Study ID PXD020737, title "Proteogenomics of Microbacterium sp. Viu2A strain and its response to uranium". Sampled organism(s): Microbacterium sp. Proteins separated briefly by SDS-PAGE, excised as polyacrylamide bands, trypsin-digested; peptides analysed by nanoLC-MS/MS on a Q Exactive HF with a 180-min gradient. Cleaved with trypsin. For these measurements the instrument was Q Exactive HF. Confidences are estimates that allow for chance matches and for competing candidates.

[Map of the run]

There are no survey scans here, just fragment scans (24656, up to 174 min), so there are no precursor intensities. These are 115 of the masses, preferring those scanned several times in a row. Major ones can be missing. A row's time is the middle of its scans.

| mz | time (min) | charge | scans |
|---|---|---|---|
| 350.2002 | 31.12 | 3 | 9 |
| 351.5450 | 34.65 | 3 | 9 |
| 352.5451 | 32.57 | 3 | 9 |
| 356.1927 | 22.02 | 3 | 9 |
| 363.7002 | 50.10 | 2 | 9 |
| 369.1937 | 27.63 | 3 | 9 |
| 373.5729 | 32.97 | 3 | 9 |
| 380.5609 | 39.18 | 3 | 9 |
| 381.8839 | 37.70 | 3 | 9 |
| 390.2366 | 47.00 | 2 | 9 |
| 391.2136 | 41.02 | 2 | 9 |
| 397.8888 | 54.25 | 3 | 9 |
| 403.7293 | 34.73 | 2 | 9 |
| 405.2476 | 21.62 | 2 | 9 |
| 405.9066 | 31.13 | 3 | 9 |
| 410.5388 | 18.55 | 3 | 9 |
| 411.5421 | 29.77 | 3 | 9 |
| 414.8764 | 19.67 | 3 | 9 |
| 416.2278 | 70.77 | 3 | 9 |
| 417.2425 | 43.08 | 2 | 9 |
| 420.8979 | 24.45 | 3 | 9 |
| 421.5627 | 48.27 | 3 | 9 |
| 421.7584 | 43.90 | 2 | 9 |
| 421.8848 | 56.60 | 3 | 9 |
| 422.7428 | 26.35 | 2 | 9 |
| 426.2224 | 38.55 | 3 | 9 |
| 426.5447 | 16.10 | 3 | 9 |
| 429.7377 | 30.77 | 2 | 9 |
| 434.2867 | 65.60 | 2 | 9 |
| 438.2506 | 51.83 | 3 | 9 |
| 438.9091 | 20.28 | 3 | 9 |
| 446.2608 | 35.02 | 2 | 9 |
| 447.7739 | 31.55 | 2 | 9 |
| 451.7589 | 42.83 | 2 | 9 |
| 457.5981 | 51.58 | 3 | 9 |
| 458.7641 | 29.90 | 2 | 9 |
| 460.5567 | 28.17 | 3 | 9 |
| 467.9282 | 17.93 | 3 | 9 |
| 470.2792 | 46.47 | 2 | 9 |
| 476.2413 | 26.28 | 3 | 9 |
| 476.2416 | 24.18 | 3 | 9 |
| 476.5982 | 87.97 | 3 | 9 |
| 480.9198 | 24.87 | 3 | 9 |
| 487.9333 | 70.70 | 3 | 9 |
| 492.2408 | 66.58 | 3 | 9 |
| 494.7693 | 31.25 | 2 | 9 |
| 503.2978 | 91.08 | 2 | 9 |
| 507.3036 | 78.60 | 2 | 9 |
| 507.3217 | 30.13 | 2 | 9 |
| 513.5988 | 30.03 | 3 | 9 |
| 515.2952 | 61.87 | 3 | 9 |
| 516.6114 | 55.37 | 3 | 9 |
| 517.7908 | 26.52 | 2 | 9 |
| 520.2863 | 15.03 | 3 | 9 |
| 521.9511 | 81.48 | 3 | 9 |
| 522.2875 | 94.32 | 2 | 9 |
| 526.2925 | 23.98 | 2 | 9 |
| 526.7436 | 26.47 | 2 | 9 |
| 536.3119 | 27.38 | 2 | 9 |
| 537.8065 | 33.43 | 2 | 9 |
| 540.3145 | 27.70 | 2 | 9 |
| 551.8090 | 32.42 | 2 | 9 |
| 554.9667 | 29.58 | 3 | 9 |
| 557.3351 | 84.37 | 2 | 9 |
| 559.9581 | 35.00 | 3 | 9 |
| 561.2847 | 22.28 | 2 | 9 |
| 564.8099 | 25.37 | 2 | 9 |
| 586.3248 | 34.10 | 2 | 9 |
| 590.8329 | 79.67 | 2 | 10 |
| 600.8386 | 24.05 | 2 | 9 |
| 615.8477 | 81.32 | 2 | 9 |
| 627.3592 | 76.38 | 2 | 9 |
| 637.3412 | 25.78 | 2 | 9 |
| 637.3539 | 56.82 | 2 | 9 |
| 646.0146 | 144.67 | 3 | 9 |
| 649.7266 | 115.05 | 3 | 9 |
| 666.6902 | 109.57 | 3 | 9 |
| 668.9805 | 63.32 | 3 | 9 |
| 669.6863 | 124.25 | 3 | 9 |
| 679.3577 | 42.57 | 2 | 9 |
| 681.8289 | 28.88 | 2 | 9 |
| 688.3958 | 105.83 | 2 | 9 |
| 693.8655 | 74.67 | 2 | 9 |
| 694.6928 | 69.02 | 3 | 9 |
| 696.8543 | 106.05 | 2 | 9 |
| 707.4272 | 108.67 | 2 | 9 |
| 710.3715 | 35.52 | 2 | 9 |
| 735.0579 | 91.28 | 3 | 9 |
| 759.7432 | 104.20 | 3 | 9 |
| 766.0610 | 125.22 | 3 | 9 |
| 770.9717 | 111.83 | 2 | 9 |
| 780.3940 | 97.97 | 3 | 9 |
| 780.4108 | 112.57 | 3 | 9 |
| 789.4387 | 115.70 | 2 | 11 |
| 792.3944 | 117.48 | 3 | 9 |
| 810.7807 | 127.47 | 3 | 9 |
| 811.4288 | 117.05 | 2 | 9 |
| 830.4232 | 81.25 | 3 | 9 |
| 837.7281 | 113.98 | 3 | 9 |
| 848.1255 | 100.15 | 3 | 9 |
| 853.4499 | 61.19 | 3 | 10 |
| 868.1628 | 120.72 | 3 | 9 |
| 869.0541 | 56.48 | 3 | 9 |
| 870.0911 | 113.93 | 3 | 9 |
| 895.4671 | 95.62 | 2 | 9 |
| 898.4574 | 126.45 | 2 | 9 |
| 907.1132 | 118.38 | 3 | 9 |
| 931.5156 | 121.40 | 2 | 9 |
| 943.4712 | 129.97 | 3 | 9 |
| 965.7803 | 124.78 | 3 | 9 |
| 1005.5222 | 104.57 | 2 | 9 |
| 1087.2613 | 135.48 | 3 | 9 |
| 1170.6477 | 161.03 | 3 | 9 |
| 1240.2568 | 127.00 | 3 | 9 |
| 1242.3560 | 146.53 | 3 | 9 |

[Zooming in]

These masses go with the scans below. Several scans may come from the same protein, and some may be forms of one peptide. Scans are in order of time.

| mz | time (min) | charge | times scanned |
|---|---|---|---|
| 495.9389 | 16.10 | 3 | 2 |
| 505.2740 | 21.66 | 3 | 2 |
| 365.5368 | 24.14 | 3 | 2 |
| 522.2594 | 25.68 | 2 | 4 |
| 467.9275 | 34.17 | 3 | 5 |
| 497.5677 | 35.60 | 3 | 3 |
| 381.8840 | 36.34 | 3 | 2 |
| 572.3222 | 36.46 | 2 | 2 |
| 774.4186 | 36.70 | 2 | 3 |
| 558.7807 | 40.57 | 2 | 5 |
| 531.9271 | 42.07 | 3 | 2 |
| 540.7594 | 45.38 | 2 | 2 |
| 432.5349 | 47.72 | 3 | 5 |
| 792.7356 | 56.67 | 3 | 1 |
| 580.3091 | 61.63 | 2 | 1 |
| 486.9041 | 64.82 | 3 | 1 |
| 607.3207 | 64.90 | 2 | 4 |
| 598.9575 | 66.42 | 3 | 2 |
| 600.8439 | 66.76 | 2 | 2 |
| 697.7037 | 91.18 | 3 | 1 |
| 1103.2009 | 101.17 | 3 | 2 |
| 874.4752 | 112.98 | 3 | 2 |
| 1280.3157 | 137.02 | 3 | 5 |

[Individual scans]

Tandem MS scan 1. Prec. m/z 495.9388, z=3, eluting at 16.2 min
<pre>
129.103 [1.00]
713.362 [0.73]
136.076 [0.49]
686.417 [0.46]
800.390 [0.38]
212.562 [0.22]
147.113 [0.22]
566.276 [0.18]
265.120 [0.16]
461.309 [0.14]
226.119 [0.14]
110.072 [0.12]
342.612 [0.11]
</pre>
Best hit: GVRVDADSPQSVKK
Posterior probability: 0.90
Protein: NADH:ubiquinone oxidoreductase (MLI01_30250, A0A4Y4BCH9, Microbacterium maritypicum)
Fragment annotation:
y1 +K	147.113
y4 +SVK	461.309
y6 +PQ	686.417
b7	713.362
b8 +S	800.390
a2	129.103
int PQ	226.119

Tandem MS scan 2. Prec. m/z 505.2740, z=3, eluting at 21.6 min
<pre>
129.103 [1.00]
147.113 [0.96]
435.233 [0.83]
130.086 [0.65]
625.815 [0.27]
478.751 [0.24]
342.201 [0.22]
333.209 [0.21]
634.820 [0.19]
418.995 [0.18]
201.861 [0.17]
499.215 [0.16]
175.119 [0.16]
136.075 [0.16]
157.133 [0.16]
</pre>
Best hit: RGVRVDADSPQSVK
Posterior probability: 0.90
Protein: NADH:ubiquinone oxidoreductase (MLI01_30250, A0A4Y4BCH9, Microbacterium maritypicum)
Fragment annotation:
y1 +K	147.113
y3 +SV	333.209
b6^2	342.201
b8^2 +AD	435.233
b9^2 +S	478.751
b12^2 +PQS	634.820
y1-H2O	129.103
y1-NH3	130.086
b12-H2O^2	625.815

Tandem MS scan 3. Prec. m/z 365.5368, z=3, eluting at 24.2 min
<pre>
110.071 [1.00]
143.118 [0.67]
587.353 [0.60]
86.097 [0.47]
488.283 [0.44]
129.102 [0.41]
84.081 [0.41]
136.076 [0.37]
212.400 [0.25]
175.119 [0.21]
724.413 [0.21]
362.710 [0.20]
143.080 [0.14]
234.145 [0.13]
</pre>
Best hit: VAAEHVEIAR
Posterior probability: 0.90
Protein: GntR family transcriptional regulator (F6W70_11030, A0AAD3ZXJ8, Microbacterium maritypicum)
Fragment annotation:
y1 +R	175.119
y4 +EIA	488.283
y5 +V	587.353
y6 +H	724.413
y6^2	362.710
a2	143.118
int AA	143.080
immonium L/I	86.097
immonium H	110.071

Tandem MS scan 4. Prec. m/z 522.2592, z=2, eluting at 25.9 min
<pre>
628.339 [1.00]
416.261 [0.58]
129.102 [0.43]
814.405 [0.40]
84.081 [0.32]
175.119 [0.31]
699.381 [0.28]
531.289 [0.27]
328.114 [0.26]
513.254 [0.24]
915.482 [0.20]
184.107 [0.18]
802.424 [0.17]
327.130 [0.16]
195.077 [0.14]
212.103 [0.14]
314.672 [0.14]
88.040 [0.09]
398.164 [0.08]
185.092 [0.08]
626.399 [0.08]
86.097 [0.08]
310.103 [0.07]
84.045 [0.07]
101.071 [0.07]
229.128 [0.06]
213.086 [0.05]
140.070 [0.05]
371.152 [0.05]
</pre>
Best hit: QTDAPDAGLR
Posterior probability: 0.99
Protein: Fe-S cluster assembly protein HesB (NMQ05_11975, A0ACD4B2H7, Microbacterium maritypicum)
Fragment annotation:
y1 +R	175.119
y4 +AGL	416.261
y5 +D	531.289
y6 +P	628.339
y6^2	314.672
y7 +A	699.381
y8 +D	814.405
b2-H2O	212.103
b2-NH3	213.086
b3-H2O	327.130
b3-NH3	328.114
b4-H2O	398.164
a1	101.071
precursor-H2O^2	513.254
immonium Q-NH3	84.045
immonium L/I	86.097
immonium D	88.040

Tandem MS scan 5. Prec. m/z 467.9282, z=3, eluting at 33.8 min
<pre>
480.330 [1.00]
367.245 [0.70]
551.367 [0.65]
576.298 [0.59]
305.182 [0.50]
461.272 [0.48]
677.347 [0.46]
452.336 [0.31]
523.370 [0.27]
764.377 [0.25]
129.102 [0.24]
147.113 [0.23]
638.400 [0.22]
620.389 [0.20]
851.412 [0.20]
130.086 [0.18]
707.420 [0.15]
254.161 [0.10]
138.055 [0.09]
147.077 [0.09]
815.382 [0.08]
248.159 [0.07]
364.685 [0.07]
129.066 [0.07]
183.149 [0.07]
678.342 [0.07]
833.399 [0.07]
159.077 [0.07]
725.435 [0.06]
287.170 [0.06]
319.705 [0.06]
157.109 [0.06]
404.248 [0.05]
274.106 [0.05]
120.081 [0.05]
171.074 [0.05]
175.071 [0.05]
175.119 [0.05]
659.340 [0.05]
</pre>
Best hit: RPLLASSTDGVGTK
Posterior probability: 0.99
Protein: Phosphoribosylformylglycinamidine cyclo-ligase (purM, A0A4Y4B8Z0, Microbacterium maritypicum)
Fragment annotation:
y1 +K	147.113
y2 +T	248.159
y3 +G	305.182
y4 +V	404.248
y5 +G	461.272
y6 +D	576.298
y7 +T	677.347
y8 +S	764.377
y9 +S	851.412
b2 +RP	254.161
b3 +L	367.245
b4 +L	480.330
b5 +A	551.367
b6 +S	638.400
b6^2	319.705
b7 +S	725.435
y1-H2O	129.102
y1-NH3	130.086
y3-H2O	287.170
y7-H2O	659.340
y9-H2O	833.399
b3-H2O^2	175.119
b6-H2O	620.389
b7-H2O	707.420
a4	452.336
a5	523.370
int SS-CO	147.077
int AS	159.077
int SS	175.071
int TDG	274.106

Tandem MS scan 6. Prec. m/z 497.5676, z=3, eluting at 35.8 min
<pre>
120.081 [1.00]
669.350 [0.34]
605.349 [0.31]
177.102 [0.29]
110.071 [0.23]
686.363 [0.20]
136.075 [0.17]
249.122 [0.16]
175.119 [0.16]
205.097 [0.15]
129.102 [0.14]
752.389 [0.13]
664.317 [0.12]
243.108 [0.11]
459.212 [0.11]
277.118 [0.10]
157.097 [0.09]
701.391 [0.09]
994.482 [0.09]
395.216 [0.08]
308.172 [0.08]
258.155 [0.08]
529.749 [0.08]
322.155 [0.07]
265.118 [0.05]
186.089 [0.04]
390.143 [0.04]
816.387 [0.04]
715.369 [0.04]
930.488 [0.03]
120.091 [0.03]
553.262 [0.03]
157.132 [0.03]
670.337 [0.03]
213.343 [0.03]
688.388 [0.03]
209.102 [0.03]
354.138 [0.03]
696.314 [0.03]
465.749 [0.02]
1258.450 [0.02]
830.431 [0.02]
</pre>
Best hit: VGFEGGQM(+15.99)PLHM(+15.99)R
Posterior probability: 0.99
Protein: 50S ribosomal protein L15 (rplO, A0ACD4B4E9, Microbacterium maritypicum)
Fragment annotation:
y1 +R	175.119
y2 +M(+15.99)	322.155
y3 +H	459.212
y5 +PL	669.350
y6 +M(+15.99)	816.387
y9^2 +GGQ	529.749
y12^2 +GFE	696.314
b2 +VG	157.097
y2-CH4SO	258.155
y3-CH4SO	395.216
y5-CH4SO	605.349
y6-CH4SO	752.389
y12-CH4SO^2	664.317
a2	129.102
int GF-CO	177.102
int GQ	186.089
int GF	205.097
int GGQ	243.108
int FE-CO	249.122
int FE	277.118
int GGQM(+15.99)	390.143
immonium H	110.071
immonium F	120.081

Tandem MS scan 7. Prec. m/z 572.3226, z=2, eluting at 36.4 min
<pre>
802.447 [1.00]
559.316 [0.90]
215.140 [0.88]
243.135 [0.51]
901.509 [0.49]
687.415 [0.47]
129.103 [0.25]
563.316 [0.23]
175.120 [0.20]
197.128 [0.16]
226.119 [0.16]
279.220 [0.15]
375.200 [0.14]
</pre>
Best hit: ELVDKAIAER
Posterior probability: 0.99
Protein: DNA repair ATPase (MLI01_19190, A0A4Y4B9R2, Microbacterium maritypicum)
Fragment annotation:
y1 +R	175.120
y3 +AE	375.200
y5 +AI	559.316
y6 +K	687.415
y7 +D	802.447
y8 +V	901.509
b2 +EL	243.135
a2	215.140
precursor-H2O^2	563.316

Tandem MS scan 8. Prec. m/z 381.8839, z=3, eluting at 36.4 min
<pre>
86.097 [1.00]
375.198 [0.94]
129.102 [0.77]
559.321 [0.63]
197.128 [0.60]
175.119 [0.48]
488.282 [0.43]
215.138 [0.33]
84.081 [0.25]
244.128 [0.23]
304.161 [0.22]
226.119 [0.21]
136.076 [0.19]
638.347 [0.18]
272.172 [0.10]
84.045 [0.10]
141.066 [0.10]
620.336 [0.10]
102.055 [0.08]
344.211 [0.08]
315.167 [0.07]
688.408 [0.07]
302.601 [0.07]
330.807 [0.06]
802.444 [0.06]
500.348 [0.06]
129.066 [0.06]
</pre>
Same neutral mass as scan 7, in a different charge state and at about the same time. Shared peaks include scan 7's y1, y3, y5 and y7.
Best hit: ELVDKAIAER
Posterior probability: 0.99
Protein: DNA repair ATPase (MLI01_19190, A0A4Y4B9R2, Microbacterium maritypicum)
Fragment annotation:
y1 +R	175.119
y2 +E	304.161
y3 +A	375.198
y4 +I	488.282
y5 +A	559.321
y6^2 +K	344.211
y7 +D	802.444
b6-H2O	638.347
a1	102.055
a2	215.138
int DK	244.128
int DKA	315.167
immonium E-H2O	84.045
immonium K-NH3	84.081
immonium L/I	86.097

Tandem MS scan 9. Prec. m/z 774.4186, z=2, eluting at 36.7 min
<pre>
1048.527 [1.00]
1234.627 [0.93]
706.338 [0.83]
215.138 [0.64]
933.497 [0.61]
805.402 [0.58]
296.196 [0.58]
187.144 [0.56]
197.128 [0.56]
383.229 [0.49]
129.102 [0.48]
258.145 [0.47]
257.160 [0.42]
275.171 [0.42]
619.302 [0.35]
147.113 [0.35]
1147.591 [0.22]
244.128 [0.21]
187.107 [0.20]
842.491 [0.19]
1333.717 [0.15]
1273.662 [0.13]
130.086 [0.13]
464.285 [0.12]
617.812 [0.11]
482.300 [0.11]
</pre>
Best hit: LTVSVDKVSGSAEQK
Posterior probability: 0.99
Protein: 50S ribosomal protein L15 (rplO, A0ACD4B4E9, Microbacterium maritypicum)
Fragment annotation:
y1 +K	147.113
y2 +Q	275.171
y6	619.302
y7 +S	706.338
y8 +V	805.402
y9 +K	933.497
y10 +D	1048.527
y11 +V	1147.591
y12 +S	1234.627
y12^2	617.812
b2 +LT	215.138
b8	842.491
b13	1273.662
y1-H2O	129.102
y1-NH3	130.086
y2-H2O	257.160
y2-NH3	258.145
b2-H2O	197.128
b3-H2O	296.196
b4-H2O	383.229
b5-H2O	482.300
a2	187.144
int VS	187.107
int DK	244.128

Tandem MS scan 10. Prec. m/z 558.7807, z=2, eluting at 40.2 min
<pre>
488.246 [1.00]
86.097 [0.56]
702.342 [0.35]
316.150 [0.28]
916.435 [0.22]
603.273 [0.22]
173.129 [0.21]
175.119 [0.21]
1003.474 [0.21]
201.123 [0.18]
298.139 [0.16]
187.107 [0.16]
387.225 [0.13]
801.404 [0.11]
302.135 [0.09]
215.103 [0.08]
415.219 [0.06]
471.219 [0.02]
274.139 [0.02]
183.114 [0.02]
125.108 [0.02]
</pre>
Best hit: LSDVVDPTDR
Posterior probability: 0.99
Protein: Beta-ketoacyl-[acyl-carrier-protein] synthase III (F6W70_09190, A0A4Y4B9M6, Microbacterium maritypicum)
Fragment annotation:
y1 +R	175.119
y4 +PTD	488.246
y5 +D	603.273
y6 +V	702.342
y7 +V	801.404
y8 +D	916.435
y9 +S	1003.474
b2 +LS	201.123
b3 +D	316.150
b4 +V	415.219
y4-NH3	471.219
b2-H2O	183.114
b3-H2O	298.139
a2	173.129
a4	387.225
int DV-CO	187.107
int DV	215.103
int SDV	302.135
immonium L/I	86.097

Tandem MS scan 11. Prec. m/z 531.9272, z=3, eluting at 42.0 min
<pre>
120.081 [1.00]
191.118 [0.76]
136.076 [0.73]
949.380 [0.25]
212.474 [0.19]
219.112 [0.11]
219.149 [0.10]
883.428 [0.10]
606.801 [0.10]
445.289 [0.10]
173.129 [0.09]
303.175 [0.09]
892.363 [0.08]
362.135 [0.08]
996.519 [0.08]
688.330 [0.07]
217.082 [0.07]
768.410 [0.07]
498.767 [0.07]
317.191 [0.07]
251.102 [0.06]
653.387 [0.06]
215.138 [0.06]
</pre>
Best hit: AFYSELDDAHKAAR
Posterior probability: 0.99
Protein: DNA repair ATPase (MLI01_19190, A0A4Y4B9R2, Microbacterium maritypicum)
Fragment annotation:
y3 +AAR	317.191
y4 +K	445.289
y6 +AH	653.387
y7 +D	768.410
y8 +D	883.428
y9 +L	996.519
y9^2	498.767
y11^2 +SE	606.801
y12^2 +Y	688.330
b2 +AF	219.112
a2	191.118
int SE	217.082
int YS	251.102
immonium F	120.081
immonium Y	136.076

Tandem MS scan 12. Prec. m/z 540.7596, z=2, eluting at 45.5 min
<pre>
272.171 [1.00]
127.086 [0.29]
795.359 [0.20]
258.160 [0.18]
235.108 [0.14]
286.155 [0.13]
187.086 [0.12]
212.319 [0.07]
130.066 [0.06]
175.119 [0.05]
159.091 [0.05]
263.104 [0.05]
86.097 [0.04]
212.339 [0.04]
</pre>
Best hit: VWSAYSDPR
Posterior probability: 0.90
Protein: ATPase (F6W70_10945, A0AAD3ZXE1, Microbacterium maritypicum)
Fragment annotation:
y1 +R	175.119
y2 +P	272.171
y7	795.359
b2 +VW	286.155
a2	258.160
int AY	235.108
immonium W	159.091

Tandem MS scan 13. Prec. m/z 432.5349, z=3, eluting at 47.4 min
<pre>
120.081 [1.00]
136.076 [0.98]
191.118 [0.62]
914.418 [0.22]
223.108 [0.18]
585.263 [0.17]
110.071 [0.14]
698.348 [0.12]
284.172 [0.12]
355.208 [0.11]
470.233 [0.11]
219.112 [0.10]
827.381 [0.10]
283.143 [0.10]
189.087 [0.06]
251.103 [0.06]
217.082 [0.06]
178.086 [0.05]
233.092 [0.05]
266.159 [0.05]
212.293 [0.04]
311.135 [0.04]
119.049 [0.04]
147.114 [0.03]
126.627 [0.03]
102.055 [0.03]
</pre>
Relative to scan 11, the neutral mass is about 298.18 Da lighter. Shared peaks include scan 11's b2. Shifted by that mass: that scan's y4 to 147.114 (y1 here), y6 to 355.208 (y3 here), y7 to 470.233 (y4 here), y8 to 585.263 (y5 here), y9 to 698.348 (y6 here).
Best hit: AFYSELDDAHK
Posterior probability: 0.99
Protein: DNA repair ATPase (MLI01_19190, A0A4Y4B9R2, Microbacterium maritypicum)
Fragment annotation:
y1 +K	147.114
y2 +H	284.172
y3 +A	355.208
y4 +D	470.233
y5 +D	585.263
y6 +L	698.348
y7 +E	827.381
y8 +S	914.418
b2 +AF	219.112
y2-H2O	266.159
a2	191.118
int SE-CO	189.087
int SE	217.082
int YS-CO	223.108
int YS-H2O	233.092
int YS	251.103
immonium E	102.055
immonium H	110.071
immonium F	120.081
immonium Y	136.076

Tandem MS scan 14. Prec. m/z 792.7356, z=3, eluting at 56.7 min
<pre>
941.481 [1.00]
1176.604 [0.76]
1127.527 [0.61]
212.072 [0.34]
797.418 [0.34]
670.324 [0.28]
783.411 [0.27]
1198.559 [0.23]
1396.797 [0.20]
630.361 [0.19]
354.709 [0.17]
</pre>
Best hit: RAAENAGIASSATPTGSGFGLGGGAAK
Posterior probability: 0.60
Next best: something else (prob. 0.40)
Protein: Signal recognition particle protein (ffh, A0ACD4B1I5, Microbacterium maritypicum), if the peptide is right
Fragment annotation:
y8	630.361
y14	1176.604
b7	670.324
b8 +I	783.411
b10 +AS	941.481

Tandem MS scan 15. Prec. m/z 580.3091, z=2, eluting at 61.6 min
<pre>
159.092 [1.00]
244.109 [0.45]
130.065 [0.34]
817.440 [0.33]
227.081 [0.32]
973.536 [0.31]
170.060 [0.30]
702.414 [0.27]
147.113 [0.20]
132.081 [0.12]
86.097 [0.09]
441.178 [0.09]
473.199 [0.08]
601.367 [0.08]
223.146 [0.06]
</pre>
Best hit: WGVDTANAVVK
Posterior probability: 0.99
Protein: Siderophore-interacting protein (mxcB, A0A4Y4BBF9, Microbacterium maritypicum)
Fragment annotation:
y1 +K	147.113
y6	601.367
y7 +T	702.414
y8 +D	817.440
y10 +GV	973.536
b2 +WG	244.109
immonium W	159.092

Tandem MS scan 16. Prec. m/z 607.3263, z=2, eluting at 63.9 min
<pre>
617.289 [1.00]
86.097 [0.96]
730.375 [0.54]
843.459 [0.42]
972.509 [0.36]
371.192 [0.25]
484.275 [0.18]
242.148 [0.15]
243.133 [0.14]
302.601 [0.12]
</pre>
Best hit: AGIEIIPESER
Posterior probability: 0.90
Protein: Cytosine permease (NMQ05_15205, A0ACD4B4H8, Microbacterium maritypicum)
Fragment annotation:
y5	617.289
y6 +I	730.375
y7 +I	843.459
y8 +E	972.509
b3 +AGI	242.148
b4 +E	371.192
b5 +I	484.275
int IE	243.133
immonium L/I	86.097

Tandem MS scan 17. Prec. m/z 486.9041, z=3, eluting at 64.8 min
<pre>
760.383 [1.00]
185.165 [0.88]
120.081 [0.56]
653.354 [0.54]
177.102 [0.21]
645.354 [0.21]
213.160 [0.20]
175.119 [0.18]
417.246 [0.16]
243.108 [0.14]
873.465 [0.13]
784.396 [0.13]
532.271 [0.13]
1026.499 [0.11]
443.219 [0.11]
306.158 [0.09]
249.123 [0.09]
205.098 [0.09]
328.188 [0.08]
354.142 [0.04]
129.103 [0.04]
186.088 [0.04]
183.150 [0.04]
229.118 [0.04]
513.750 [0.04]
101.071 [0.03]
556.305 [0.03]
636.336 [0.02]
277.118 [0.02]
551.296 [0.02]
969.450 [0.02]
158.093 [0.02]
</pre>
Relative to scan 6, the neutral mass is about 31.99 Da lighter. The peaks in common include that scan's y1. Moved by the same mass, divided by the ion's charge: scan 6's y6 to 784.396, y9^2 to 513.750.
Best hit: VGFEGGQMPLHMR
Posterior probability: 0.99
Protein: 50S ribosomal protein L15 (rplO, A0ACD4B4E9, Microbacterium maritypicum)
Fragment annotation:
y1 +R	175.119
y2 +M	306.158
y3 +H	443.219
y4 +L	556.305
y5 +P	653.354
y6 +M	784.396
y9 +GGQ	1026.499
y9^2	513.750
y1-NH3	158.093
y5-NH3	636.336
a2	129.103
int GGQ	243.108
immonium Q	101.071
immonium F	120.081
Probable co-eluting peptide: VIDIDLER [z=2] - b2 213.160, b3 328.188, y3 417.246, y4 532.271, y5 645.354, y6 760.383, y7 873.465

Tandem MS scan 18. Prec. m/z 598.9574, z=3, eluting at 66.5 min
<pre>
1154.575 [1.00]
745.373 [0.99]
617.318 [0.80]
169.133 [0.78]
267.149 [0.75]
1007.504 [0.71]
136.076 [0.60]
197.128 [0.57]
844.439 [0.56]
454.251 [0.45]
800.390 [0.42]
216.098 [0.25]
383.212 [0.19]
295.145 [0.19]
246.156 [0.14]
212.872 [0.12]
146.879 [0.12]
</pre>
Best hit: TNDNPVFYVQYAHAR
Posterior probability: 0.99
Protein: Arginine--tRNA ligase (argS, A0AAD3X4N5, Microbacterium maritypicum)
Fragment annotation:
y2 +AR	246.156
y3 +H	383.212
y4 +A	454.251
y5 +Y	617.318
y6 +Q	745.373
y7 +V	844.439
y8 +Y	1007.504
y9 +F	1154.575
b2 +TN	216.098
int PV-CO	169.133
int PV	197.128
immonium Y	136.076

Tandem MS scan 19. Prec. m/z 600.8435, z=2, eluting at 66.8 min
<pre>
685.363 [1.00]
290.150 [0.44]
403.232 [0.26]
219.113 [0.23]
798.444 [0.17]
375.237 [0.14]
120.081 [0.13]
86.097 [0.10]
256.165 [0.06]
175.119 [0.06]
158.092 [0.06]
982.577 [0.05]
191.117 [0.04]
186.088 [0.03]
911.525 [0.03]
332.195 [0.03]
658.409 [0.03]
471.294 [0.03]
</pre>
Best hit: FAALIPSGTPAR
Posterior probability: 0.90
Protein: Siderophore-interacting protein (mxcB, A0A4Y4BBF9, Microbacterium maritypicum)
Fragment annotation:
y1 +R	175.119
y7	685.363
y8 +I	798.444
y9 +L	911.525
y10 +A	982.577
b2 +FA	219.113
b3 +A	290.150
b4 +L	403.232
y1-NH3	158.092
a2	191.117
a4	375.237
int AAL	256.165
immonium L/I	86.097
immonium F	120.081

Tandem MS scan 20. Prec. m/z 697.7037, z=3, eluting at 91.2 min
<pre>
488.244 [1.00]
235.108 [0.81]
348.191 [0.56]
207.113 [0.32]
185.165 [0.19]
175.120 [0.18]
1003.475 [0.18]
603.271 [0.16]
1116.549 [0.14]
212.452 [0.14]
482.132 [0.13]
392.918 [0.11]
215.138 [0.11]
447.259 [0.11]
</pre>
Against scan 10, the neutral mass is about 974.54 Da heavier. The peaks in common include that scan's y1, y4, y5 and y9.
Best hit: YALVIGTEKLSDVVDPTDR
Posterior probability: 0.90
Protein: Beta-ketoacyl-[acyl-carrier-protein] synthase III (F6W70_09190, A0A4Y4B9M6, Microbacterium maritypicum)
Fragment annotation:
y1 +R	175.120
y4 +PTD	488.244
y5 +D	603.271
y9	1003.475
y10 +L	1116.549
b2 +YA	235.108
b3 +L	348.191
b4 +V	447.259
a2	207.113

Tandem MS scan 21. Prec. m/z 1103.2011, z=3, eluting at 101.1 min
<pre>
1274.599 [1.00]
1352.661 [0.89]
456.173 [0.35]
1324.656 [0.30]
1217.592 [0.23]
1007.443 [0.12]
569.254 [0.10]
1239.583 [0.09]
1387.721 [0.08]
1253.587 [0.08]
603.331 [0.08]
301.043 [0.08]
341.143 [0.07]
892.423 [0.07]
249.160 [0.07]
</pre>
Best hit: IYSYGAARGENAVPNEDLIGPIDSSDEWIR
Posterior probability: 0.60
Next best: something else (prob. 0.40)
Protein: Beta-ketoacyl-[acyl-carrier-protein] synthase III (F6W70_09190, A0A4Y4B9M6, Microbacterium maritypicum), if the peptide is right
Fragment annotation:
y4	603.331
y7 +SSD	892.423
y8 +D	1007.443
y10 +PI	1217.592
y11 +G	1274.599
b12	1253.587
b13 +V	1352.661
a2	249.160
int PNE	341.143
int PNED	456.173
int PNEDL	569.254

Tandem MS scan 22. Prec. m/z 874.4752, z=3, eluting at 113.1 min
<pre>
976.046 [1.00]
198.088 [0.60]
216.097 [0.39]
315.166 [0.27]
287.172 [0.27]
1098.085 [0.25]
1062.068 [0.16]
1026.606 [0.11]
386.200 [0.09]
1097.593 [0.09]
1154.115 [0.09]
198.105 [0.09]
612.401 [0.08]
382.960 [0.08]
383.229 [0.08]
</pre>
Best hit: GSAVLAGDPGSWLLVGDETAIPAIRR
Posterior probability: 0.90
Protein: Siderophore-interacting protein (mxcB, A0A4Y4BBF9, Microbacterium maritypicum)
Fragment annotation:
y5	612.401
y9	1026.606
y18^2	976.046
y20^2 +GD	1062.068
y21^2 +A	1097.593
y22^2 +L	1154.115
b3 +GSA	216.097
b4 +V	315.166
b3-H2O	198.088
a4	287.172
int TAIP	383.229

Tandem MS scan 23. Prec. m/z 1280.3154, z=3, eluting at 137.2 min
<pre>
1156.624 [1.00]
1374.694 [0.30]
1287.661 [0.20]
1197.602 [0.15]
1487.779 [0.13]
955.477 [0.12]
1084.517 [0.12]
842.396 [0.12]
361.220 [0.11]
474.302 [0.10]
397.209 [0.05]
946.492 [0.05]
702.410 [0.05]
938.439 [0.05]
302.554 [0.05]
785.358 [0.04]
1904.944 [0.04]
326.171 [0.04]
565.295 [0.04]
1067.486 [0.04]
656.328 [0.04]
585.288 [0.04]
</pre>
Best hit: not identified

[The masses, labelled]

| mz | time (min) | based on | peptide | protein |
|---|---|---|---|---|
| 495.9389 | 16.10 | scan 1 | GVRVDADSPQSVKK | NADH:ubiquinone oxidoreductase (A0A4Y4BCH9) |
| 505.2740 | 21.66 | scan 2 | RGVRVDADSPQSVK | NADH:ubiquinone oxidoreductase (A0A4Y4BCH9) |
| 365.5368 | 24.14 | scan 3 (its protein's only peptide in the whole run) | VAAEHVEIAR | GntR family transcriptional regulator (A0AAD3ZXJ8) (rests on one peptide) |
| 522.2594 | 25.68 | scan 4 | QTDAPDAGLR | Fe-S cluster assembly protein HesB (A0ACD4B2H7) |
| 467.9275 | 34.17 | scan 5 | RPLLASSTDGVGTK | purM |
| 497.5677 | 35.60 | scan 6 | VGFEGGQM(+15.99)PLHM(+15.99)R | rplO |
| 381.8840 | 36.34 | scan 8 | ELVDKAIAER | DNA repair ATPase (A0A4Y4B9R2) |
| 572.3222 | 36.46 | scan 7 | ELVDKAIAER | DNA repair ATPase (A0A4Y4B9R2) |
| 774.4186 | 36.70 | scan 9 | LTVSVDKVSGSAEQK | rplO |
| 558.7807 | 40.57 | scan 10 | LSDVVDPTDR | Beta-ketoacyl-[acyl-carrier-protein] synthase III (A0A4Y4B9M6) |
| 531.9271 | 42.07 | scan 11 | AFYSELDDAHKAAR | DNA repair ATPase (A0A4Y4B9R2) |
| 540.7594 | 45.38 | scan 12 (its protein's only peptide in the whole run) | VWSAYSDPR | ATPase (A0AAD3ZXE1) (rests on one peptide) |
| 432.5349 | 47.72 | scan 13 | AFYSELDDAHK | DNA repair ATPase (A0A4Y4B9R2) |
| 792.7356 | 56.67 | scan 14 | RAAENAGIASSATPTGSGFGLGGGAAK (uncertain) | ffh, if the peptide is right |
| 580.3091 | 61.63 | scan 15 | WGVDTANAVVK | mxcB |
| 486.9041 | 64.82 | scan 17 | VGFEGGQMPLHMR | rplO |
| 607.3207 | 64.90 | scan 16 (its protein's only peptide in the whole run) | AGIEIIPESER | Cytosine permease (A0ACD4B4H8) (rests on one peptide) |
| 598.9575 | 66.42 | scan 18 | TNDNPVFYVQYAHAR | argS |
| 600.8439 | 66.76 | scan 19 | FAALIPSGTPAR | mxcB |
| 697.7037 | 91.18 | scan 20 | YALVIGTEKLSDVVDPTDR | Beta-ketoacyl-[acyl-carrier-protein] synthase III (A0A4Y4B9M6) |
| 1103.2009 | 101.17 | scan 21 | IYSYGAARGENAVPNEDLIGPIDSSDEWIR (uncertain) | Beta-ketoacyl-[acyl-carrier-protein] synthase III (A0A4Y4B9M6), if the peptide is right |
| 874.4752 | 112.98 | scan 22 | GSAVLAGDPGSWLLVGDETAIPAIRR | mxcB |
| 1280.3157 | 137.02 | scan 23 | not assigned | - |

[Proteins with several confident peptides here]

- Scans 1 and 2: 2 peptides of NADH:ubiquinone oxidoreductase (MLI01_30250, A0A4Y4BCH9, Microbacterium maritypicum). These scans cover residues 58-72 of its 99 residues.
- Scans 6, 9 and 17: 2 peptides of 50S ribosomal protein L15 (rplO, A0ACD4B4E9, Microbacterium maritypicum). These scans cover residues 114-126 and 188-202 of its 211 residues.
- Scans 7, 8, 11 and 13: 3 peptides of DNA repair ATPase (MLI01_19190, A0A4Y4B9R2, Microbacterium maritypicum). These scans cover residues 157-166 and 235-248 of its 450 residues.
- Scans 10 and 20: 2 peptides of Beta-ketoacyl-[acyl-carrier-protein] synthase III (F6W70_09190, A0A4Y4B9M6, Microbacterium maritypicum). These scans cover residues 144-162 of its 333 residues. Scan 21 may belong here too.
- Scans 15, 19 and 22: 3 peptides of Siderophore-interacting protein (mxcB, A0A4Y4BBF9, Microbacterium maritypicum). These scans cover residues 122-159 and 231-241 of its 255 residues.